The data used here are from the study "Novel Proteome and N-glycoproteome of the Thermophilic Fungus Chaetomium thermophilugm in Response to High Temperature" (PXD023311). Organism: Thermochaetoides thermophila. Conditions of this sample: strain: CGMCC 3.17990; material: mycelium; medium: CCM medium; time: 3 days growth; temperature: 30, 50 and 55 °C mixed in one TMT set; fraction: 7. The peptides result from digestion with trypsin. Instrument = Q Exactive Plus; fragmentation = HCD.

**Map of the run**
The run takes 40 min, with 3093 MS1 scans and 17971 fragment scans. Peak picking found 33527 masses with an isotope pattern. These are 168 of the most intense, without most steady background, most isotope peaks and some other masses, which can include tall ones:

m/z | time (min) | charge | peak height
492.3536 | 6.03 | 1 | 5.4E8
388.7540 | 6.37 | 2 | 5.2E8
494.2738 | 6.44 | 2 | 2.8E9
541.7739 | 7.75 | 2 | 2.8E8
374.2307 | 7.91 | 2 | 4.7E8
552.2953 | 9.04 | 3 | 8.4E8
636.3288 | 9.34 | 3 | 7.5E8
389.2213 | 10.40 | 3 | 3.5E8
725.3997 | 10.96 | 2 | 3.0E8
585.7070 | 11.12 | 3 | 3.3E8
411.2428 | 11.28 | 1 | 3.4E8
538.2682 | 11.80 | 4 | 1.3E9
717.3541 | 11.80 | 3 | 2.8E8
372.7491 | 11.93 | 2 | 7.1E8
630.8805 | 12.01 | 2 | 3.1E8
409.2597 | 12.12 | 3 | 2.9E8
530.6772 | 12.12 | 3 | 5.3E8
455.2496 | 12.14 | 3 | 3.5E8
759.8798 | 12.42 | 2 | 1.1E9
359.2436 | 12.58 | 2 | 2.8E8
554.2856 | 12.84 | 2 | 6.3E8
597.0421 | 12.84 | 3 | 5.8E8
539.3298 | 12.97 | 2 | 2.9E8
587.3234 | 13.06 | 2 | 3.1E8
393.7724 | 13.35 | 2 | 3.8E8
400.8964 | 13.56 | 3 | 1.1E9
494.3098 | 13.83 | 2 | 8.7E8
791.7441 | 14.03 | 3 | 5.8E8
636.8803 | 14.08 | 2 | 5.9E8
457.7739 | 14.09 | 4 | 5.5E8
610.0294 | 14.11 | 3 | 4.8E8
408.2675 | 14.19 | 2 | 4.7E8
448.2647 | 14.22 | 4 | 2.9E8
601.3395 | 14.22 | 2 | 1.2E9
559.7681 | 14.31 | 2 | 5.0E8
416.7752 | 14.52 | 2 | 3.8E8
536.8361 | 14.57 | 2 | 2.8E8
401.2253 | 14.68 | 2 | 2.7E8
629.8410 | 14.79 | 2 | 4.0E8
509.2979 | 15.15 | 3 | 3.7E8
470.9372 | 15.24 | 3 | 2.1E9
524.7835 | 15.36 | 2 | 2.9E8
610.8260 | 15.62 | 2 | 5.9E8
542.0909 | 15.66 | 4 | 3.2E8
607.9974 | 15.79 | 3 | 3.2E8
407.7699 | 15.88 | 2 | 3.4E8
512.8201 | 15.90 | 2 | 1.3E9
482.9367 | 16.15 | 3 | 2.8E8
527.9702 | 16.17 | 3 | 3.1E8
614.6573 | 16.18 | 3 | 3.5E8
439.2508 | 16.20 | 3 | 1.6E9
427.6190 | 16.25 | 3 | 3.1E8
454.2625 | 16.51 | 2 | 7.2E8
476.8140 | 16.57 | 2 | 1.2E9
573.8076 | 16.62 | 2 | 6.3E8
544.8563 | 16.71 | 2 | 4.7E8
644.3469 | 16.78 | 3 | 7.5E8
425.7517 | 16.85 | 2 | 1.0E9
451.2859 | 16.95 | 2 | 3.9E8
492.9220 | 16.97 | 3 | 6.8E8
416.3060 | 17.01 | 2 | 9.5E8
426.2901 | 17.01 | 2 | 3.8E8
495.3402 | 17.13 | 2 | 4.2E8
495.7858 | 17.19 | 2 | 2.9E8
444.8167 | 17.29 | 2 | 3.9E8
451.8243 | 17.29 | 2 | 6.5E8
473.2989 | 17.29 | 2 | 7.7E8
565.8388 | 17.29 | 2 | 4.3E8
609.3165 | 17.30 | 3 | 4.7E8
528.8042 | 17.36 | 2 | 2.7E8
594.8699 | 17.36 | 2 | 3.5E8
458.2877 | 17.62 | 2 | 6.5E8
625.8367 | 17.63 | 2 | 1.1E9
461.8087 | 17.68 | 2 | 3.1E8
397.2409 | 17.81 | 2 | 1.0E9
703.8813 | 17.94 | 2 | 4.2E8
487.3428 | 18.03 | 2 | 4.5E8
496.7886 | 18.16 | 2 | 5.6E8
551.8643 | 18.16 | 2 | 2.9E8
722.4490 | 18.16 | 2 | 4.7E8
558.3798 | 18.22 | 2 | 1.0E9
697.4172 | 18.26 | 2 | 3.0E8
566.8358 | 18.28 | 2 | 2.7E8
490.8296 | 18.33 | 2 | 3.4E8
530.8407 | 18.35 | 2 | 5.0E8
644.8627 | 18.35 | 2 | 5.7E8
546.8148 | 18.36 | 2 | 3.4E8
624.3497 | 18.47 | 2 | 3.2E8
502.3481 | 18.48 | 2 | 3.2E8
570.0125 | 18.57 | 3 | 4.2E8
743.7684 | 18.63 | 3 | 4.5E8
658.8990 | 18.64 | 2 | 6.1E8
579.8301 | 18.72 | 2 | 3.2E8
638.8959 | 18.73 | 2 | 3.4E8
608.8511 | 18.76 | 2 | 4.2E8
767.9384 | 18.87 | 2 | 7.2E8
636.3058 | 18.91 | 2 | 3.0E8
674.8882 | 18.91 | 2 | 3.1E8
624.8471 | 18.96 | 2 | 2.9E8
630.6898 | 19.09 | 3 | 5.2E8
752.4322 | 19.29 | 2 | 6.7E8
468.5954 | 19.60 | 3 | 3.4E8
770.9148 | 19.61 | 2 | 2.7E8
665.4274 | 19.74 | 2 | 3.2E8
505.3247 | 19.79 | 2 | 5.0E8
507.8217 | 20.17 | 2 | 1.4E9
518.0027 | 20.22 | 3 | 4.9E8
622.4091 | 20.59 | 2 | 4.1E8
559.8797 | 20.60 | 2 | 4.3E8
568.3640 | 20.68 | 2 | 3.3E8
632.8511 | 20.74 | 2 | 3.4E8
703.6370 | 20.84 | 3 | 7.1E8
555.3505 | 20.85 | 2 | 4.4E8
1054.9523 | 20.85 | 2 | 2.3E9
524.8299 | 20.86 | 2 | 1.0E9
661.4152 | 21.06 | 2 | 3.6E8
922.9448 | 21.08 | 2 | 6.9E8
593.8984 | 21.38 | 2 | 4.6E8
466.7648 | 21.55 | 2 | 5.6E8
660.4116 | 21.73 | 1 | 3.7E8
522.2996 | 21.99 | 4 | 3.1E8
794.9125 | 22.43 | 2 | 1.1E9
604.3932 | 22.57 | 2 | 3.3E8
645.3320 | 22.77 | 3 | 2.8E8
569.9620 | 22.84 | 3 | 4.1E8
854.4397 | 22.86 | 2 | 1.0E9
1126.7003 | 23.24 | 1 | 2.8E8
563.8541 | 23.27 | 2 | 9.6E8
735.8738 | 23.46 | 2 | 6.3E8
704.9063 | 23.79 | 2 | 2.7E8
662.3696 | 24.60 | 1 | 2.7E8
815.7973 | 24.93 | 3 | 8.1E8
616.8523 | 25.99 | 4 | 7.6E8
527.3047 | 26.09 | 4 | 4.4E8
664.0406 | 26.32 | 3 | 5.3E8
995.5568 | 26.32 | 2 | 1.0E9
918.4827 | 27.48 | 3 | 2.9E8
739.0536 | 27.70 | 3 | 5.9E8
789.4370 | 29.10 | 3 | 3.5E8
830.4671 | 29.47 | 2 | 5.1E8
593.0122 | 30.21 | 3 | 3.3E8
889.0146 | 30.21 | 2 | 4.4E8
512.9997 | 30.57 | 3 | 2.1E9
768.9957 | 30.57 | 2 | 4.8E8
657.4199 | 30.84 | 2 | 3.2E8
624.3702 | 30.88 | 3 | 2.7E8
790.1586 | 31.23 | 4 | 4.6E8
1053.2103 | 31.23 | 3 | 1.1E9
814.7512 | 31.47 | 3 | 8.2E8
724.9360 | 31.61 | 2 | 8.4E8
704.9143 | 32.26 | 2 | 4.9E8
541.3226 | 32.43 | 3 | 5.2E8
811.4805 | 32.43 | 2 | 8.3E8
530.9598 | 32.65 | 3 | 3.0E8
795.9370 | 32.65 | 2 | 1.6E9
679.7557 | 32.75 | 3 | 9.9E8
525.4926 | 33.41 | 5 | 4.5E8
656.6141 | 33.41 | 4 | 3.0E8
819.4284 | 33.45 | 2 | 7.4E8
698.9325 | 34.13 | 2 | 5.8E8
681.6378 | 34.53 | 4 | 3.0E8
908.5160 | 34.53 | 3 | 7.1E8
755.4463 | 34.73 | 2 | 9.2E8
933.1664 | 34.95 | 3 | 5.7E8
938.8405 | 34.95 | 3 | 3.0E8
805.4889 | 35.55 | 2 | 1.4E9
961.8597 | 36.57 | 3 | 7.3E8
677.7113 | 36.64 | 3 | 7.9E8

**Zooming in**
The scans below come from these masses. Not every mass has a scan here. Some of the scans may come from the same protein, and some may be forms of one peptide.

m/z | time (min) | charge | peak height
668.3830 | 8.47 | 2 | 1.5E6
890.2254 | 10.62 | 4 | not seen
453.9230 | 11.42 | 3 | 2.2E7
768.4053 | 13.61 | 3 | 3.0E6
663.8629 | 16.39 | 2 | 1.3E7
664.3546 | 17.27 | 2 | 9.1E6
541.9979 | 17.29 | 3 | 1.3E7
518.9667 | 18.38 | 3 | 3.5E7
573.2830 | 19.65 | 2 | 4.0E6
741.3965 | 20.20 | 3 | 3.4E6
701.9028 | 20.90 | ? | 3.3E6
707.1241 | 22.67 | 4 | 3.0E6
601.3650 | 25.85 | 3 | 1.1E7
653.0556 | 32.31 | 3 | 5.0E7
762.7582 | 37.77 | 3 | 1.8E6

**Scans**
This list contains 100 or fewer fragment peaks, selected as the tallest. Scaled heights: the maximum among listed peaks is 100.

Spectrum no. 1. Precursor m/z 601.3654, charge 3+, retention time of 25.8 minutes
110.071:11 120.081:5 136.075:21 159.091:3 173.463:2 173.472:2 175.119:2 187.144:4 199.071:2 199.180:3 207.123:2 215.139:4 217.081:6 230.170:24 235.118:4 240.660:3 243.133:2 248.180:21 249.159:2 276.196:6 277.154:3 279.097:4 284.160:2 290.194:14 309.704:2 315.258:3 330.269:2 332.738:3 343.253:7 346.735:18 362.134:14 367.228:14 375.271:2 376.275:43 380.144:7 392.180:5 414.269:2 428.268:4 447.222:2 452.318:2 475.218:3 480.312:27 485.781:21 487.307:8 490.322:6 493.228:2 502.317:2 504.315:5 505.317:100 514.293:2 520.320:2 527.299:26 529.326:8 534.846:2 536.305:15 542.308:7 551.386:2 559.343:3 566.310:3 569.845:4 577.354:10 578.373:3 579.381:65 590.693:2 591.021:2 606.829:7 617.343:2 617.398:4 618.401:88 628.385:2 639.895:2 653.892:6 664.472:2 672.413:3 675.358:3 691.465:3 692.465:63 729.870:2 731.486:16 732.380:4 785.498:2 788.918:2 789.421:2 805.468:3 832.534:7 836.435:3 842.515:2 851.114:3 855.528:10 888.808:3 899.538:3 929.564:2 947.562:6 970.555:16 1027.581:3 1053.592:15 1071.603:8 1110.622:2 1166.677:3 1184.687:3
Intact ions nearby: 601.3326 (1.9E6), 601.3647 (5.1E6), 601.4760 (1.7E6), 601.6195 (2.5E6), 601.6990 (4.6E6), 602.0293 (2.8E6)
Peptide: (tmt)-HIVIYDTLIEK(tmt)
How sure: secure, 99%
From: Ste24 endopeptidase (CTHT_0065460, G0SG88, Chaetomium thermophilum)
What each peak is:
m/z 505.317: y_2
m/z 618.401: y_3
m/z 579.381: b_3
m/z 692.465: b_4
m/z 376.275: y_1
m/z 480.312: b_2
m/z 527.299: b_7-H2O++
m/z 230.170: tag ion
m/z 136.075: imm(Y)
m/z 485.781: b_6++
m/z 346.735: b_4++
m/z 731.486: y_4
m/z 970.555: b_6
m/z 536.305: b_7++
m/z 1053.592: b_7-H2O
m/z 367.228: b_1
m/z 290.194: b_3++
m/z 362.134: int. YDT-H2O
m/z 110.071: imm(H)
m/z 855.528: b_5
m/z 487.307: y_2-H2O
m/z 1071.603: b_7
m/z 380.144: int. YDT
m/z 832.534: y_5
m/z 947.562: y_6
m/z 217.081: int. DT
m/z 392.180: int. IYD
m/z 215.139: int. TL
m/z 279.097: int. YD
m/z 428.268: b_5++
m/z 187.144: int. TL-CO
m/z 1166.677: b_8-H2O
m/z 277.154: int. IY
m/z 1184.687: b_8
m/z 240.660: b_2++
m/z 1110.622: y_7
m/z 249.159: int. IY-CO
m/z 664.472: a_4
m/z 199.071: int. DT-H2O
m/z 493.228: int. IYDT
m/z 309.704: y_3++
m/z 452.318: a_2
m/z 551.386: a_3
m/z 243.133: int. IE

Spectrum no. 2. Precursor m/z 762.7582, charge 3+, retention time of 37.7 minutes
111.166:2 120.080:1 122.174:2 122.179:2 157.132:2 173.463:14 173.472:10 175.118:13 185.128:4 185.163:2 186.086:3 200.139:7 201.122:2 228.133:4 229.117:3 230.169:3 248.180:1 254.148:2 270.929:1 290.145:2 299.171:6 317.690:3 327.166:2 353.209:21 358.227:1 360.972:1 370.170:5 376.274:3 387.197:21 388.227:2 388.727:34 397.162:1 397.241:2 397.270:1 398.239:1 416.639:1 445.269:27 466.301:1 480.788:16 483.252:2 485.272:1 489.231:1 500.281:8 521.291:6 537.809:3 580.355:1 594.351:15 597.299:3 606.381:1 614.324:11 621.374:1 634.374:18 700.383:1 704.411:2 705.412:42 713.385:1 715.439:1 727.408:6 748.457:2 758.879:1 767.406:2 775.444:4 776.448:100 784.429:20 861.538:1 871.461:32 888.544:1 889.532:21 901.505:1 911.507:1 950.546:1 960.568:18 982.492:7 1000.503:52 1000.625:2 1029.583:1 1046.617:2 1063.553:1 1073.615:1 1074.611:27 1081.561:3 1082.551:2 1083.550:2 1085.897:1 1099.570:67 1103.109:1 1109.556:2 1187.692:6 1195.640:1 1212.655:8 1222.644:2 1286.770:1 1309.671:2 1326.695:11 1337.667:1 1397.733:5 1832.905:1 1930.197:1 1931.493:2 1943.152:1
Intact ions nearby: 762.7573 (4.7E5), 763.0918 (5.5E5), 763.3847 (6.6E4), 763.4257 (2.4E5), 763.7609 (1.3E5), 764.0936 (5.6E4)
Peptide: (tmt)-GAYLAALANIVESGLNLPDR
How sure: secure, 99%
From: Uncharacterized protein (CTHT_0070380, G0SHK7, Chaetomium thermophilum)
What each peak is:
m/z 776.448: b_6
m/z 1099.570: y_10
m/z 1000.503: y_9
m/z 705.412: b_5
m/z 871.461: y_8
m/z 1074.611: b_9
m/z 889.532: b_7
m/z 387.197: y_3
m/z 784.429: y_7
m/z 960.568: b_8
m/z 634.374: b_4
m/z 175.118: y_1
m/z 1326.695: y_12
m/z 614.324: y_5
m/z 500.281: y_4
m/z 1212.655: y_11
m/z 200.139: int. NI-CO
m/z 982.492: y_9-H2O
m/z 727.408: y_6
m/z 521.291: b_3
m/z 299.171: int. LAN
m/z 1187.692: b_10
m/z 370.170: y_3-NH3
m/z 1397.733: y_13
m/z 185.128: int. LA
m/z 228.133: int. NI
m/z 186.086: int. AN
m/z 230.169: tag ion
m/z 229.117: int. VE
m/z 1081.561: y_10-H2O
m/z 597.299: y_5-NH3
m/z 1046.617: a_9
m/z 1309.671: y_12-NH3
m/z 748.457: a_6
m/z 483.252: y_4-NH3
m/z 1083.550: y_10-NH3 isotope
m/z 201.122: int. VE-CO
m/z 157.132: int. LA-CO
m/z 290.145: y_2
m/z 767.406: y_7-NH3
m/z 1082.551: y_10-NH3
m/z 398.239: int. ANIV
m/z 606.381: a_4
m/z 358.227: b_2
m/z 1286.770: b_11
m/z 861.538: a_7

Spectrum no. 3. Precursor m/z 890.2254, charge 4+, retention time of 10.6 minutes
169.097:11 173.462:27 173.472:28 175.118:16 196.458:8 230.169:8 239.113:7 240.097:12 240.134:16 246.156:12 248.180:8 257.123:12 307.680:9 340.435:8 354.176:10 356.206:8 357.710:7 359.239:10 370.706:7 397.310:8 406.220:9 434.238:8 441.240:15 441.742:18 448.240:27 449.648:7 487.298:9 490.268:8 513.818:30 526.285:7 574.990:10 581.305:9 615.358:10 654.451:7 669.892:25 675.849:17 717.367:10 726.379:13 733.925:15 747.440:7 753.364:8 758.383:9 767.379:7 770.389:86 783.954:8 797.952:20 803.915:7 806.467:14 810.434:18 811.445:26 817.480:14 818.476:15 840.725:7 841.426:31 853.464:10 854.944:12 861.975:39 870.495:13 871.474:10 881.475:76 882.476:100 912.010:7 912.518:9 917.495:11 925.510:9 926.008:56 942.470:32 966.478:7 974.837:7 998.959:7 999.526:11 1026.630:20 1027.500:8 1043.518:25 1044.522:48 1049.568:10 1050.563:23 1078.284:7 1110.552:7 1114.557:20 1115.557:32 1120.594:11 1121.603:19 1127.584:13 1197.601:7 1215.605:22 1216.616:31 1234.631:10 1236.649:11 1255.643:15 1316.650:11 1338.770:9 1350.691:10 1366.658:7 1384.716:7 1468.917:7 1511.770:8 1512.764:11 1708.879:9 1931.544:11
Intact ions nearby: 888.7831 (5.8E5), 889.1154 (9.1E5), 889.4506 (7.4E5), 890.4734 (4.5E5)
Peptide: (tmt)-AK(tmt)EPAAPSQQQQQPVQQQQQQQQQLAR
How sure: secure, 99%
From: Something about silencing protein 4 domain-containing protein (CTHT_0067110, G0SGP7, Chaetomium thermophilum)
What each peak is:
m/z 926.008: b_13++
m/z 861.975: b_12++
m/z 513.818: b_6++
m/z 669.892: b_9++
m/z 797.952: b_11++
m/z 1026.630: b_6
m/z 240.134: int. PAA
m/z 175.118: y_1
m/z 733.925: b_10++
m/z 1255.643: y_10
m/z 1127.584: y_9
m/z 726.379: y_6-NH3
m/z 246.156: y_2
m/z 917.495: b_13-NH3++
m/z 1512.764: y_12 isotope
m/z 999.526: y_8
m/z 359.239: y_3
m/z 354.176: int. QQP
m/z 853.464: b_12-NH3++
m/z 871.474: y_7
m/z 615.358: y_5
m/z 581.305: int. PVQQQ
m/z 1338.770: b_9
m/z 487.298: y_4
m/z 1511.770: y_12
m/z 230.169: tag ion
m/z 1366.658: y_11-NH3
m/z 1110.552: y_18++

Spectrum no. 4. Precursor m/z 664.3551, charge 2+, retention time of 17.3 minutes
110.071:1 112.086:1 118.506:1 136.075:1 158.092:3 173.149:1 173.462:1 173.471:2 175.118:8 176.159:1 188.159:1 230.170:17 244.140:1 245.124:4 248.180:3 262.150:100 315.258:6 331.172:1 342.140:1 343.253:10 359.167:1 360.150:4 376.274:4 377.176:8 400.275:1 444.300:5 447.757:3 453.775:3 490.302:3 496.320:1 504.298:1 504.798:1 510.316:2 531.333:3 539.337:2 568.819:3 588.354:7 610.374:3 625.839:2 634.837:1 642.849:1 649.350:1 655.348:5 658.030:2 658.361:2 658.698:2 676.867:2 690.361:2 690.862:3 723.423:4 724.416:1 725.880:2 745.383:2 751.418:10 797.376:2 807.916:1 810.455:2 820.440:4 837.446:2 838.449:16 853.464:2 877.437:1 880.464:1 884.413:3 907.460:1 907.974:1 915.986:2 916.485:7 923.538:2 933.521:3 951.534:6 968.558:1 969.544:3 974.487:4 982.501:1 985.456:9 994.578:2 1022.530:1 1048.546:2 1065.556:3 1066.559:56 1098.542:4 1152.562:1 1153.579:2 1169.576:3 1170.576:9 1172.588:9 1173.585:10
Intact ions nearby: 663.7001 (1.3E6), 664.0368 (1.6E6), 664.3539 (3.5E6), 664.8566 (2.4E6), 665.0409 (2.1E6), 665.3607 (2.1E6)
Peptide: (tmt)-LTSGYSIN(deam)SR
How sure: secure, 99%
From: Putative proteasome protein (CTHT_0010260, G0S0J7, Chaetomium thermophilum)
What each peak is:
m/z 262.150: y_2
m/z 1066.559: b_8
m/z 230.170: tag ion
m/z 838.449: b_6
m/z 751.418: b_5
m/z 343.253: b_1
m/z 985.456: y_9
m/z 175.118: y_1
m/z 377.176: y_3
m/z 588.354: b_4
m/z 951.534: b_7
m/z 315.258: a_1
m/z 444.300: b_2
m/z 655.348: prec-H2O++
m/z 245.124: y_2-NH3
m/z 820.440: b_6-H2O
m/z 360.150: y_3-NH3
m/z 723.423: a_5
m/z 158.092: y_1-NH3
m/z 933.521: b_7-H2O
m/z 531.333: b_3
m/z 884.413: y_8
m/z 923.538: a_7
m/z 810.455: a_6
m/z 797.376: y_7
m/z 1048.546: b_8-H2O
m/z 359.167: y_3-H2O
m/z 244.140: y_2-H2O
m/z 112.086: imm(R-NH3)
m/z 136.075: imm(Y)

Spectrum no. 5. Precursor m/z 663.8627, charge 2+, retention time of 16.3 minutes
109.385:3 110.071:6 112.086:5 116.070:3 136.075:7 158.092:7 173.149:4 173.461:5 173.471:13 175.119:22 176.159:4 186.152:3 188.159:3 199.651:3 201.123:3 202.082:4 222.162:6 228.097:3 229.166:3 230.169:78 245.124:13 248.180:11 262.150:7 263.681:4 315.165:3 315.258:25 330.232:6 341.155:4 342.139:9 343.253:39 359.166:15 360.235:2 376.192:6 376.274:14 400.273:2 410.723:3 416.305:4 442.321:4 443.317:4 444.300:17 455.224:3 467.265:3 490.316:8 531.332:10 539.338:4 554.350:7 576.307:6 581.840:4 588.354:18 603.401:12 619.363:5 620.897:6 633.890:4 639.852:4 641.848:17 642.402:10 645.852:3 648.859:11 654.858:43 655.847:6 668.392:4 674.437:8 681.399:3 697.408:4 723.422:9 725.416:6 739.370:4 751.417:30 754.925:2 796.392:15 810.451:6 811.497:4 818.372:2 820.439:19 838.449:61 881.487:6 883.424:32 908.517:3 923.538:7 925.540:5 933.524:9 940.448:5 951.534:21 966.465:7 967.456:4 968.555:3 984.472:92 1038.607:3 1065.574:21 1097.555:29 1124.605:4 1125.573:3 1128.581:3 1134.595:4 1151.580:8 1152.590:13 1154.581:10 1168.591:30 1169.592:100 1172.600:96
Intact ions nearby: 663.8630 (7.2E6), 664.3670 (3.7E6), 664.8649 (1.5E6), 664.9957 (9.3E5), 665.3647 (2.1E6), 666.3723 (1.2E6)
Against scan 4, this peptide measures about 0.98 Da lighter. Shared peaks include scan 4's b_2, b_3, b_4, b_5, b_6, b_7, y_1 and y_2. Shifted by that mass: that scan's b_8 to 1065.574, y_3 to 376.192, y_7 to 796.392, y_8 to 883.424, y_9 to 984.472.
Peptide: (tmt)-LTSGYSINSR
How sure: secure, 99%
From: Putative proteasome protein (CTHT_0010260, G0S0J7, Chaetomium thermophilum)
What each peak is:
m/z 984.472: y_9
m/z 230.169: tag ion
m/z 838.449: b_6
m/z 654.858: prec-H2O++
m/z 343.253: b_1
m/z 883.424: y_8
m/z 751.417: b_5
m/z 315.258: a_1
m/z 175.119: y_1
m/z 1065.574: b_8
m/z 951.534: b_7
m/z 820.439: b_6-H2O
m/z 588.354: b_4
m/z 444.300: b_2
m/z 796.392: y_7
m/z 359.166: y_3-NH3
m/z 245.124: y_2-NH3
m/z 531.332: b_3
m/z 723.422: a_5
m/z 933.524: b_7-H2O
m/z 136.075: imm(Y)
m/z 158.092: y_1-NH3
m/z 966.465: y_9-H2O
m/z 923.538: a_7
m/z 262.150: y_2
m/z 576.307: y_5
m/z 376.192: y_3
m/z 810.451: a_6
m/z 112.086: imm(R-NH3)
m/z 739.370: y_6
m/z 416.305: a_2
m/z 1134.595: b_9-H2O
m/z 202.082: int. NS
m/z 315.165: int. SIN
m/z 201.123: int. SI

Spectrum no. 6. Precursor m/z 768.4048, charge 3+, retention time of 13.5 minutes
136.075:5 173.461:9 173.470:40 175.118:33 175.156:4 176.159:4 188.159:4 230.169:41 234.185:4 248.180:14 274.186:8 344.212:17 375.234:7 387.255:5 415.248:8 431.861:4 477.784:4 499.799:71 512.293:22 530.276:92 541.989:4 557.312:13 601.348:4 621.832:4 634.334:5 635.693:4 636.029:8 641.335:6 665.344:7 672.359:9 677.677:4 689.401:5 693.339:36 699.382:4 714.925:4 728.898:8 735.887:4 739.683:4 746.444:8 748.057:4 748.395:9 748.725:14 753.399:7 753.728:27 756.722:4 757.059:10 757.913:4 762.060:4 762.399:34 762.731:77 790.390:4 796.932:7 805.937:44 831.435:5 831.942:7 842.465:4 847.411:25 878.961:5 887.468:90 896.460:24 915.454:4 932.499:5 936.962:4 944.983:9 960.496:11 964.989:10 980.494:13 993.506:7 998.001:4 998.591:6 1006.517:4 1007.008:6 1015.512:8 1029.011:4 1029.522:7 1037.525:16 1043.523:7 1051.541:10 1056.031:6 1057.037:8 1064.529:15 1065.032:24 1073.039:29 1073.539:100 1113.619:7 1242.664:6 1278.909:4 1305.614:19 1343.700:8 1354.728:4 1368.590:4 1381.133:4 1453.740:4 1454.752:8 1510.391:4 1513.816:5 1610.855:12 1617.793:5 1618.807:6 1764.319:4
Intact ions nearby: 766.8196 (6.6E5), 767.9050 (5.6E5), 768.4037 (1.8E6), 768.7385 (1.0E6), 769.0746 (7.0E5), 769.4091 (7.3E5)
Peptide: (tmt)-NADYPGITEDK(tmt)EHTVR
How sure: secure, 99%
From: Putative gamma-glutamylcyclotransferase (CTHT_0029280, G0S840, Chaetomium thermophilum)
What each peak is:
m/z 530.276: b_3
m/z 887.468: y_13++
m/z 762.731: prec-NH3+++
m/z 499.799: y_6++
m/z 805.937: y_12++
m/z 230.169: tag ion
m/z 693.339: b_4
m/z 762.399: prec-H2O+++
m/z 175.118: y_1
m/z 847.411: b_6
m/z 896.460: b_12++
m/z 512.293: y_4
m/z 1305.614: b_10
m/z 344.212: b_1
m/z 980.494: y_15++
m/z 557.312: y_7++
m/z 1610.855: y_12
m/z 960.496: b_7
m/z 964.989: b_13++
m/z 944.983: y_14++
m/z 672.359: y_9++
m/z 415.248: b_2
m/z 728.898: y_10++
m/z 1015.512: b_14++
m/z 1343.700: y_9
m/z 274.186: y_2
m/z 1113.619: y_7
m/z 375.234: y_3
m/z 796.932: y_12-H2O++
m/z 665.344: a_4
m/z 831.942: b_11++
m/z 1007.008: b_14-NH3++
m/z 1242.664: y_8
m/z 998.591: y_6
m/z 641.335: y_5
m/z 1513.816: y_11
m/z 878.961: y_13-NH3++
m/z 932.499: a_7
m/z 136.075: imm(Y)
m/z 387.255: a_2
m/z 621.832: y_8++
m/z 790.390: b_5

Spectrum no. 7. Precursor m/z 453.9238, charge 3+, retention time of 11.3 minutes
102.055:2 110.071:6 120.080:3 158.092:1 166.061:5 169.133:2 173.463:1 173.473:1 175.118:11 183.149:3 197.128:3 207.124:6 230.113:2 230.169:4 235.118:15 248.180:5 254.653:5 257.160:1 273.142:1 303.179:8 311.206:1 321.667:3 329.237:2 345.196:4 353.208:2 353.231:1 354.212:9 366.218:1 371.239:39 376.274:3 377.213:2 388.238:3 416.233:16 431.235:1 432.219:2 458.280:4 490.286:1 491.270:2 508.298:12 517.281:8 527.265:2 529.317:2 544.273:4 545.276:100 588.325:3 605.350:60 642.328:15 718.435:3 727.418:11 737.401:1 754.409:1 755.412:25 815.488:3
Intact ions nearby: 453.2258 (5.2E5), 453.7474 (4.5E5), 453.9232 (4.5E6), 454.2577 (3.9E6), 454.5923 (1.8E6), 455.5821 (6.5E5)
Peptide: (tmt)-DAEPLPHPVR
How sure: secure, 99%
From: Uncharacterized protein (CTHT_0070380, G0SHK7, Chaetomium thermophilum)
What each peak is:
m/z 545.276: b_3
m/z 605.350: y_5
m/z 371.239: y_3
m/z 755.412: b_5
m/z 416.233: b_2
m/z 235.118: int. PH
m/z 642.328: b_4
m/z 508.298: y_4
m/z 175.118: y_1
m/z 727.418: a_5
m/z 354.212: y_3-NH3
m/z 303.179: y_5++
m/z 517.281: a_3
m/z 207.124: int. PH-CO
m/z 110.071: imm(H)
m/z 254.653: y_4++
m/z 230.169: tag ion
m/z 345.196: b_1
m/z 388.238: a_2
m/z 815.488: y_7
m/z 718.435: y_6
m/z 197.128: int. PV
m/z 588.325: y_5-NH3
m/z 169.133: int. PV-CO
m/z 102.055: imm(E)
m/z 491.270: y_4-NH3
m/z 527.265: b_3-H2O
m/z 353.231: y_3-H2O
m/z 257.160: y_2-NH3
m/z 737.401: b_5-H2O
m/z 490.286: y_4-H2O
m/z 158.092: y_1-NH3

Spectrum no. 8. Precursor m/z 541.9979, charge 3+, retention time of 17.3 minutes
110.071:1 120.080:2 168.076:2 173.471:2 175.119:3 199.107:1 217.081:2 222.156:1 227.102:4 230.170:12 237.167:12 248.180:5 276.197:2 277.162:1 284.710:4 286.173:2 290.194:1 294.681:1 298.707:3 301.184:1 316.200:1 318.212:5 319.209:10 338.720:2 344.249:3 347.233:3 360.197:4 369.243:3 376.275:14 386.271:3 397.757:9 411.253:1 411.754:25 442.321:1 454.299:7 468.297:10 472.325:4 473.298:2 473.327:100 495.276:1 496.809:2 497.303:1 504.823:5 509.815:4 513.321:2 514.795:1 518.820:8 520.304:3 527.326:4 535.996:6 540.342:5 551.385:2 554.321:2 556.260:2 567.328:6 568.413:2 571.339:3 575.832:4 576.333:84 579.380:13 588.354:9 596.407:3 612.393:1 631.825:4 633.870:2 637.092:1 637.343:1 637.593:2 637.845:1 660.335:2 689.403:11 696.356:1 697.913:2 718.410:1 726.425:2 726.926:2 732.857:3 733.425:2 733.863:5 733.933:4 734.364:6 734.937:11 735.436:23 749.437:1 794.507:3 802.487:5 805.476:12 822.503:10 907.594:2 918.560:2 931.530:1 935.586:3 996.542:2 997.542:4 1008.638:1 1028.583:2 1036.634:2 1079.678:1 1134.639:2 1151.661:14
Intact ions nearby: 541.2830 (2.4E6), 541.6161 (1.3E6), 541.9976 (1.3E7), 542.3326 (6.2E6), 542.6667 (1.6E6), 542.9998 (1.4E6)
Peptide: (tmt)-RPLPELTDPK(tmt)
How sure: secure, 99%
From: FAD/NAD(P)-binding domain-containing protein (CTHT_0049480, G0SBA1, Chaetomium thermophilum)
What each peak is:
m/z 473.327: y_2
m/z 576.333: b_8++
m/z 411.754: b_5++
m/z 376.275: y_1
m/z 1151.661: b_8
m/z 579.380: b_3-NH3
m/z 805.476: b_5-NH3
m/z 230.170: tag ion
m/z 237.167: y_2++
m/z 689.403: y_4
m/z 468.297: b_6++
m/z 822.503: b_5
m/z 588.354: y_3
m/z 518.820: b_7++
m/z 535.996: prec-H2O+++
m/z 567.328: b_8-H2O++
m/z 802.487: y_5
m/z 227.102: int. PE
m/z 509.815: b_7-H2O++
m/z 298.707: b_3++
m/z 386.271: b_1
m/z 935.586: b_6
m/z 571.339: y_8++
m/z 596.407: b_3
m/z 347.233: b_4++
m/z 794.507: a_5
m/z 338.720: b_4-NH3++
m/z 568.413: a_3
m/z 556.260: int. PELTD
m/z 1028.583: y_7
m/z 1134.639: b_8-NH3
m/z 918.560: b_6-NH3
m/z 217.081: int. TD
m/z 1036.634: b_7
m/z 907.594: a_6
m/z 199.107: int. PE-CO
m/z 290.194: b_3-NH3++
m/z 514.795: y_7++
m/z 931.530: y_6
m/z 294.681: y_3++
m/z 1008.638: a_7

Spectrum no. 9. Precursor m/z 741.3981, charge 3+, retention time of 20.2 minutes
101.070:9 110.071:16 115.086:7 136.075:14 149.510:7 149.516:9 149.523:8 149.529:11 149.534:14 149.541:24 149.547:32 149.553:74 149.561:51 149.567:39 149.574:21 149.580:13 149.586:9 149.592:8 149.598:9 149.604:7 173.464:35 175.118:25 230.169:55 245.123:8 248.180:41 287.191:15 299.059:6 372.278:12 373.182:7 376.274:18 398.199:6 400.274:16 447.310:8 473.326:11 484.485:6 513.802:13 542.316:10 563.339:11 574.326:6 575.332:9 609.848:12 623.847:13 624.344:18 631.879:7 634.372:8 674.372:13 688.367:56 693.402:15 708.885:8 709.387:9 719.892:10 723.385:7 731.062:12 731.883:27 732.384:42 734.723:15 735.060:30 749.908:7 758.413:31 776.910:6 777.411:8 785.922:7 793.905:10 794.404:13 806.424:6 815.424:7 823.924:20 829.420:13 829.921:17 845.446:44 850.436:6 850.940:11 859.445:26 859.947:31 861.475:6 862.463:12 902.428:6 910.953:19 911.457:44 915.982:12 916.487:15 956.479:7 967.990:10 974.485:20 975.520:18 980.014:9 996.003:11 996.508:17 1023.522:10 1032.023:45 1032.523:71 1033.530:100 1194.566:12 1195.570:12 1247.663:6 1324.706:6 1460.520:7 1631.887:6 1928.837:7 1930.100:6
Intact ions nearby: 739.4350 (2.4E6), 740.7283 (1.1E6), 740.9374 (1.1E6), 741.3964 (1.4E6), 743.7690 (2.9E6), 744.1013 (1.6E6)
Peptide: no reliable match

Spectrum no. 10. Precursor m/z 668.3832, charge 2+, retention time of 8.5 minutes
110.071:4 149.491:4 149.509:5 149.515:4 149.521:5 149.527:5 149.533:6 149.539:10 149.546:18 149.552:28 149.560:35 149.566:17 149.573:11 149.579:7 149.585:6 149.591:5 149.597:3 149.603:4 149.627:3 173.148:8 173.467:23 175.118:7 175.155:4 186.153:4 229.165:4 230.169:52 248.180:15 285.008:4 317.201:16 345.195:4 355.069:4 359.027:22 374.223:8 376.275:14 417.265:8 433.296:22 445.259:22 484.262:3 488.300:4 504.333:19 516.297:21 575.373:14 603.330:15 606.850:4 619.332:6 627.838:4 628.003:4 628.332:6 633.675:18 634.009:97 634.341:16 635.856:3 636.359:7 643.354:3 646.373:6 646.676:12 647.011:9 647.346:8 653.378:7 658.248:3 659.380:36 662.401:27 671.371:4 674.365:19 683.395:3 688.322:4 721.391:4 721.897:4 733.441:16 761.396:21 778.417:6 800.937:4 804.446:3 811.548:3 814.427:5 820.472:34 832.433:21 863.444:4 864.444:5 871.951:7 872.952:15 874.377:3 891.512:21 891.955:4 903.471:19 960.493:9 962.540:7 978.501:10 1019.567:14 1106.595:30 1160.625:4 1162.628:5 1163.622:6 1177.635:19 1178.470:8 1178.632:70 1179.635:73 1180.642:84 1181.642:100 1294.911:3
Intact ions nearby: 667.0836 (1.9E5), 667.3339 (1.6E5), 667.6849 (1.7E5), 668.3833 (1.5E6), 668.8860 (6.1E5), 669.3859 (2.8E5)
Peptide: (tmt)-SGAASASAAGK(tmt)
How sure: secure, 99%
From: Putative ribosomal protein (CTHT_0069890, G0SHG0, Chaetomium thermophilum)
What each peak is:
m/z 230.169: tag ion
m/z 659.380: prec-H2O++
m/z 820.472: y_7
m/z 662.401: y_5
m/z 433.296: y_2
m/z 445.259: b_3
m/z 761.396: b_7
m/z 516.297: b_4
m/z 832.433: b_8
m/z 891.512: y_8
m/z 504.333: y_3
m/z 674.365: b_6
m/z 903.471: b_9
m/z 317.201: b_1
m/z 733.441: y_6
m/z 603.330: b_5
m/z 1019.567: y_10
m/z 575.373: y_4
m/z 376.275: y_1
m/z 960.493: b_10
m/z 374.223: b_2
m/z 417.265: a_3
m/z 962.540: y_9
m/z 646.373: a_6
m/z 814.427: b_8-H2O
m/z 488.300: a_4

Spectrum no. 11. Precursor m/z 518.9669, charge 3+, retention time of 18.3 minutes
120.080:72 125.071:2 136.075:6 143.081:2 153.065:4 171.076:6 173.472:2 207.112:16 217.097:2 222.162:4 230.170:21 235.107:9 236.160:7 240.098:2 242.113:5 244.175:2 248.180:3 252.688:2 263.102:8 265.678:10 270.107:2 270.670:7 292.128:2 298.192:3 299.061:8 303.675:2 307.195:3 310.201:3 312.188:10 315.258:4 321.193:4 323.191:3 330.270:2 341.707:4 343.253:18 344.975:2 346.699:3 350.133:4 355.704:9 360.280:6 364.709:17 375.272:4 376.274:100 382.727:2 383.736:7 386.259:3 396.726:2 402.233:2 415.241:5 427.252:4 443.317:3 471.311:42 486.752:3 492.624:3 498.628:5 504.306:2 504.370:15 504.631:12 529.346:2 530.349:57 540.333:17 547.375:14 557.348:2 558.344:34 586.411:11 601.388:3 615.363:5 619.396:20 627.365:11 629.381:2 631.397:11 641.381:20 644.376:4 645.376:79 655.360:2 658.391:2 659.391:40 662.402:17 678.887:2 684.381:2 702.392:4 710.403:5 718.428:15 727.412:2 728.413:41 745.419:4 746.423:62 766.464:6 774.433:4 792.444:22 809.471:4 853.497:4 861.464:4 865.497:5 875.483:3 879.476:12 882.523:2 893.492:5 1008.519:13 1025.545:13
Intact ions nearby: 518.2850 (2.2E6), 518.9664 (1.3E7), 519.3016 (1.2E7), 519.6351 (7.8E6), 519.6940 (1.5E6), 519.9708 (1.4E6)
Peptide: unassigned

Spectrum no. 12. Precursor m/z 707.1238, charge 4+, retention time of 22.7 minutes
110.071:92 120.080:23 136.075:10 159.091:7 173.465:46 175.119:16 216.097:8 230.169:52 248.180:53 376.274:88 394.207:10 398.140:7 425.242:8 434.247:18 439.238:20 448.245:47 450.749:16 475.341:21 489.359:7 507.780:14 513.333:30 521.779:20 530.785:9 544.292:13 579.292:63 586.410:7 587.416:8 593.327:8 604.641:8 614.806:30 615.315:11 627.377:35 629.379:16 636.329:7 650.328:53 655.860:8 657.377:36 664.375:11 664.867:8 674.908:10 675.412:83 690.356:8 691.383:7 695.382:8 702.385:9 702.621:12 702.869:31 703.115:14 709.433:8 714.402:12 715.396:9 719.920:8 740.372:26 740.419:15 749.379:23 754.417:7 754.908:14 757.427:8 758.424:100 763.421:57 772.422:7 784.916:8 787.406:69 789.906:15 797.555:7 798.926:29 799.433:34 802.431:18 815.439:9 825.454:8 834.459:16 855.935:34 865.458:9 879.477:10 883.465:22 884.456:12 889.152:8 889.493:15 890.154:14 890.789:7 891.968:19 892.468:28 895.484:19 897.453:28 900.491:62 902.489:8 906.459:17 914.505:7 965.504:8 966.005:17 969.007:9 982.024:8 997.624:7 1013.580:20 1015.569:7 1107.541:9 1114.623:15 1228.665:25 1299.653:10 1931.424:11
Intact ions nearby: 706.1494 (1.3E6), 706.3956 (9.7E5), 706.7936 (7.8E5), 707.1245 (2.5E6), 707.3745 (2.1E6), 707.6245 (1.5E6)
Peptide: (tmt)-QEGITHFN(deam)AAPTVNTLLC(cam)NHK(tmt) selected as M+1
How sure: probable, 90%
From: Uncharacterized protein (CTHT_0070380, G0SHK7, Chaetomium thermophilum)
What each peak is:
m/z 758.424: b_5
m/z 110.071: imm(H)
m/z 376.274: y_1
m/z 787.406: y_4
m/z 579.292: b_8++
m/z 900.491: y_5
m/z 763.421: y_11++
m/z 650.328: b_10++
m/z 230.169: tag ion
m/z 448.245: b_6++
m/z 657.377: b_4
m/z 627.377: y_3
m/z 855.935: b_14++
m/z 702.869: prec-NH3++++ isotope
m/z 614.806: b_9++
m/z 513.333: y_2
m/z 897.453: b_15-H2O++
m/z 892.468: y_14++ isotope
m/z 740.372: b_12-H2O++
m/z 1228.665: y_8
m/z 120.080: imm(F)
m/z 749.379: b_12++
m/z 883.465: y_5-NH3
m/z 439.238: b_6-H2O++
m/z 1013.580: y_6
m/z 521.779: b_7++
m/z 891.968: y_14++
m/z 895.484: b_6
m/z 906.459: b_15++
m/z 966.005: y_15++ isotope
m/z 450.749: y_5++
m/z 834.459: y_13++
m/z 629.379: a_4
m/z 1114.623: y_7
m/z 789.906: b_13-H2O++
m/z 740.419: b_5-H2O
m/z 754.908: y_11-NH3++
m/z 703.115: prec-NH3++++ 2nd isotope
m/z 544.292: b_3
m/z 702.621: prec-NH3++++
m/z 664.375: y_9++
m/z 394.207: y_4++
m/z 1299.653: b_10
m/z 216.097: int. NT
m/z 655.860: y_9-NH3++
m/z 825.454: y_13-H2O++
m/z 965.504: y_15++
m/z 754.417: y_11-H2O++

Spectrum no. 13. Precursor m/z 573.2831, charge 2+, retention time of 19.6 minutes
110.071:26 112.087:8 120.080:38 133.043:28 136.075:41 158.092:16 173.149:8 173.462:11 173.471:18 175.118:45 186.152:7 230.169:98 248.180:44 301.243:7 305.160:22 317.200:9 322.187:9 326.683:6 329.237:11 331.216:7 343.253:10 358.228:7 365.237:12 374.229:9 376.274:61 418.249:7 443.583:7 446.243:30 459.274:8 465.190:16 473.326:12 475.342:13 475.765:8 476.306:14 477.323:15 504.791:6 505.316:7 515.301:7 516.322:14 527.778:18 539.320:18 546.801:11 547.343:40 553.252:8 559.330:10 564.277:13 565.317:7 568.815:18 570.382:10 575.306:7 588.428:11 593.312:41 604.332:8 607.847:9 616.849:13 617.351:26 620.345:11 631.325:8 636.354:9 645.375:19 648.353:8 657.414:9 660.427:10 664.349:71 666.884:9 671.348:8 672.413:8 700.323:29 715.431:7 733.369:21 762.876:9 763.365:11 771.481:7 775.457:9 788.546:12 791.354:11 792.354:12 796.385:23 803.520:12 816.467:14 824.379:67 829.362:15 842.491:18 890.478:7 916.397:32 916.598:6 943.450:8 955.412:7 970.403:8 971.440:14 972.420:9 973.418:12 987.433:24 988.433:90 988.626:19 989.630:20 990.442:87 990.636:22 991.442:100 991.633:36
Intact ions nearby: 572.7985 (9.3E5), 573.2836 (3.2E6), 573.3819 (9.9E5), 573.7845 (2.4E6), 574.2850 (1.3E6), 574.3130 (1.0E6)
Peptide: (tmt)-SEFAC(cam)FR
How sure: secure, 99%
From: Exocyst complex component SEC5 (CTHT_0033650, G0S5U5, Chaetomium thermophilum)
What each peak is:
m/z 230.169: tag ion
m/z 664.349: b_4
m/z 824.379: b_5
m/z 175.118: y_1
m/z 593.312: b_3
m/z 120.080: imm(F)
m/z 446.243: b_2
m/z 700.323: y_5
m/z 133.043: imm(C(cam))
m/z 796.385: a_5
m/z 305.160: y_2-NH3
m/z 465.190: y_3-NH3
m/z 158.092: y_1-NH3
m/z 829.362: y_6
m/z 971.440: b_6
m/z 564.277: prec-H2O++
m/z 322.187: y_2
m/z 636.354: a_4
m/z 317.200: b_1
m/z 943.450: a_6
m/z 553.252: y_4
m/z 112.087: imm(R-NH3)
m/z 418.249: a_2
m/z 565.317: a_3
m/z 575.306: b_3-H2O

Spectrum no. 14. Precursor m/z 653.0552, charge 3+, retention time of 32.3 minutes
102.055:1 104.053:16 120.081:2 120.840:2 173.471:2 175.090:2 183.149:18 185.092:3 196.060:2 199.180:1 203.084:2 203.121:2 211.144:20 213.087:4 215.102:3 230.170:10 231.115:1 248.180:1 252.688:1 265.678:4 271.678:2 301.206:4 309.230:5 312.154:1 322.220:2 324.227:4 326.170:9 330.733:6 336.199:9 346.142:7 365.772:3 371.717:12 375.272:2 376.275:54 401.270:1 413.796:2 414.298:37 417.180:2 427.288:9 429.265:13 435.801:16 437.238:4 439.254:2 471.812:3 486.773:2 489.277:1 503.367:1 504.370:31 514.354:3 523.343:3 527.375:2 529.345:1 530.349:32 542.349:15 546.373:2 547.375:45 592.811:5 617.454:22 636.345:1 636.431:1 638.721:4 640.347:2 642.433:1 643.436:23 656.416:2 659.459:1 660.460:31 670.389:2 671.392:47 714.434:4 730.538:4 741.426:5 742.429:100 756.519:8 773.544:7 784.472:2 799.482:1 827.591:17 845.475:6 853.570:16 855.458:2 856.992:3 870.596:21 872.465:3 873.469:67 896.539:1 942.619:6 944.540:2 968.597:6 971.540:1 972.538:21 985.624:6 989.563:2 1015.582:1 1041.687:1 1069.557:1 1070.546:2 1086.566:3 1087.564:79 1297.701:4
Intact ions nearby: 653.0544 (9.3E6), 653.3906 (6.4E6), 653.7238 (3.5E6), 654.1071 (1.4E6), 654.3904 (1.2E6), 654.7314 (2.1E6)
Peptide: no peptide assigned

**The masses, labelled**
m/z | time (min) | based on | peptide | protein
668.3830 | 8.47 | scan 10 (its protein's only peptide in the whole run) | (tmt)-SGAASASAAGK(tmt) | Putative ribosomal protein (G0SHG0) (rests on one peptide)
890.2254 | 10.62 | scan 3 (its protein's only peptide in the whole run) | (tmt)-AK(tmt)EPAAPSQQQQQPVQQQQQQQQQLAR | Something about silencing protein 4 domain-containing protein (G0SGP7) (rests on one peptide)
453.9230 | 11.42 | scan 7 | (tmt)-DAEPLPHPVR | Uncharacterized protein (G0SHK7)
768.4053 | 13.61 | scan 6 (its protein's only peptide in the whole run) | (tmt)-NADYPGITEDK(tmt)EHTVR | Putative gamma-glutamylcyclotransferase (G0S840) (rests on one peptide)
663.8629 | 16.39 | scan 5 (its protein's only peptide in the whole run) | (tmt)-LTSGYSINSR | Putative proteasome protein (G0S0J7) (rests on one peptide)
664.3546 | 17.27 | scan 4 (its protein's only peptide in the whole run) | (tmt)-LTSGYSIN(deam)SR | Putative proteasome protein (G0S0J7) (rests on one peptide)
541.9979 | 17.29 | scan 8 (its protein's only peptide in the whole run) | (tmt)-RPLPELTDPK(tmt) | FAD/NAD(P)-binding domain-containing protein (G0SBA1) (rests on one peptide)
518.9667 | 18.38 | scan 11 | not assigned | -
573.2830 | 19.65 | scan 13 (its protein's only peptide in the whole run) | (tmt)-SEFAC(cam)FR | Exocyst complex component SEC5 (G0S5U5) (rests on one peptide)
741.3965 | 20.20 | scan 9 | not assigned | -
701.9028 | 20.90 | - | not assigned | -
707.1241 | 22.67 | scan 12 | (tmt)-QEGITHFN(deam)AAPTVNTLLC(cam)NHK(tmt) selected as M+1 | Uncharacterized protein (G0SHK7)
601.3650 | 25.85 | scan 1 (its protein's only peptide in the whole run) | (tmt)-HIVIYDTLIEK(tmt) | Ste24 endopeptidase (G0SG88) (rests on one peptide)
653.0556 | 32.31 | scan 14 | not assigned | -
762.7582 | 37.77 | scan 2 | (tmt)-GAYLAALANIVESGLNLPDR | Uncharacterized protein (G0SHK7)

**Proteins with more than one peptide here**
- Scans 2, 7 and 12: 3 peptides of Uncharacterized protein (CTHT_0070380, G0SHK7, Chaetomium thermophilum). These scans cover residues 230-249 and 295-325 of its 582 residues.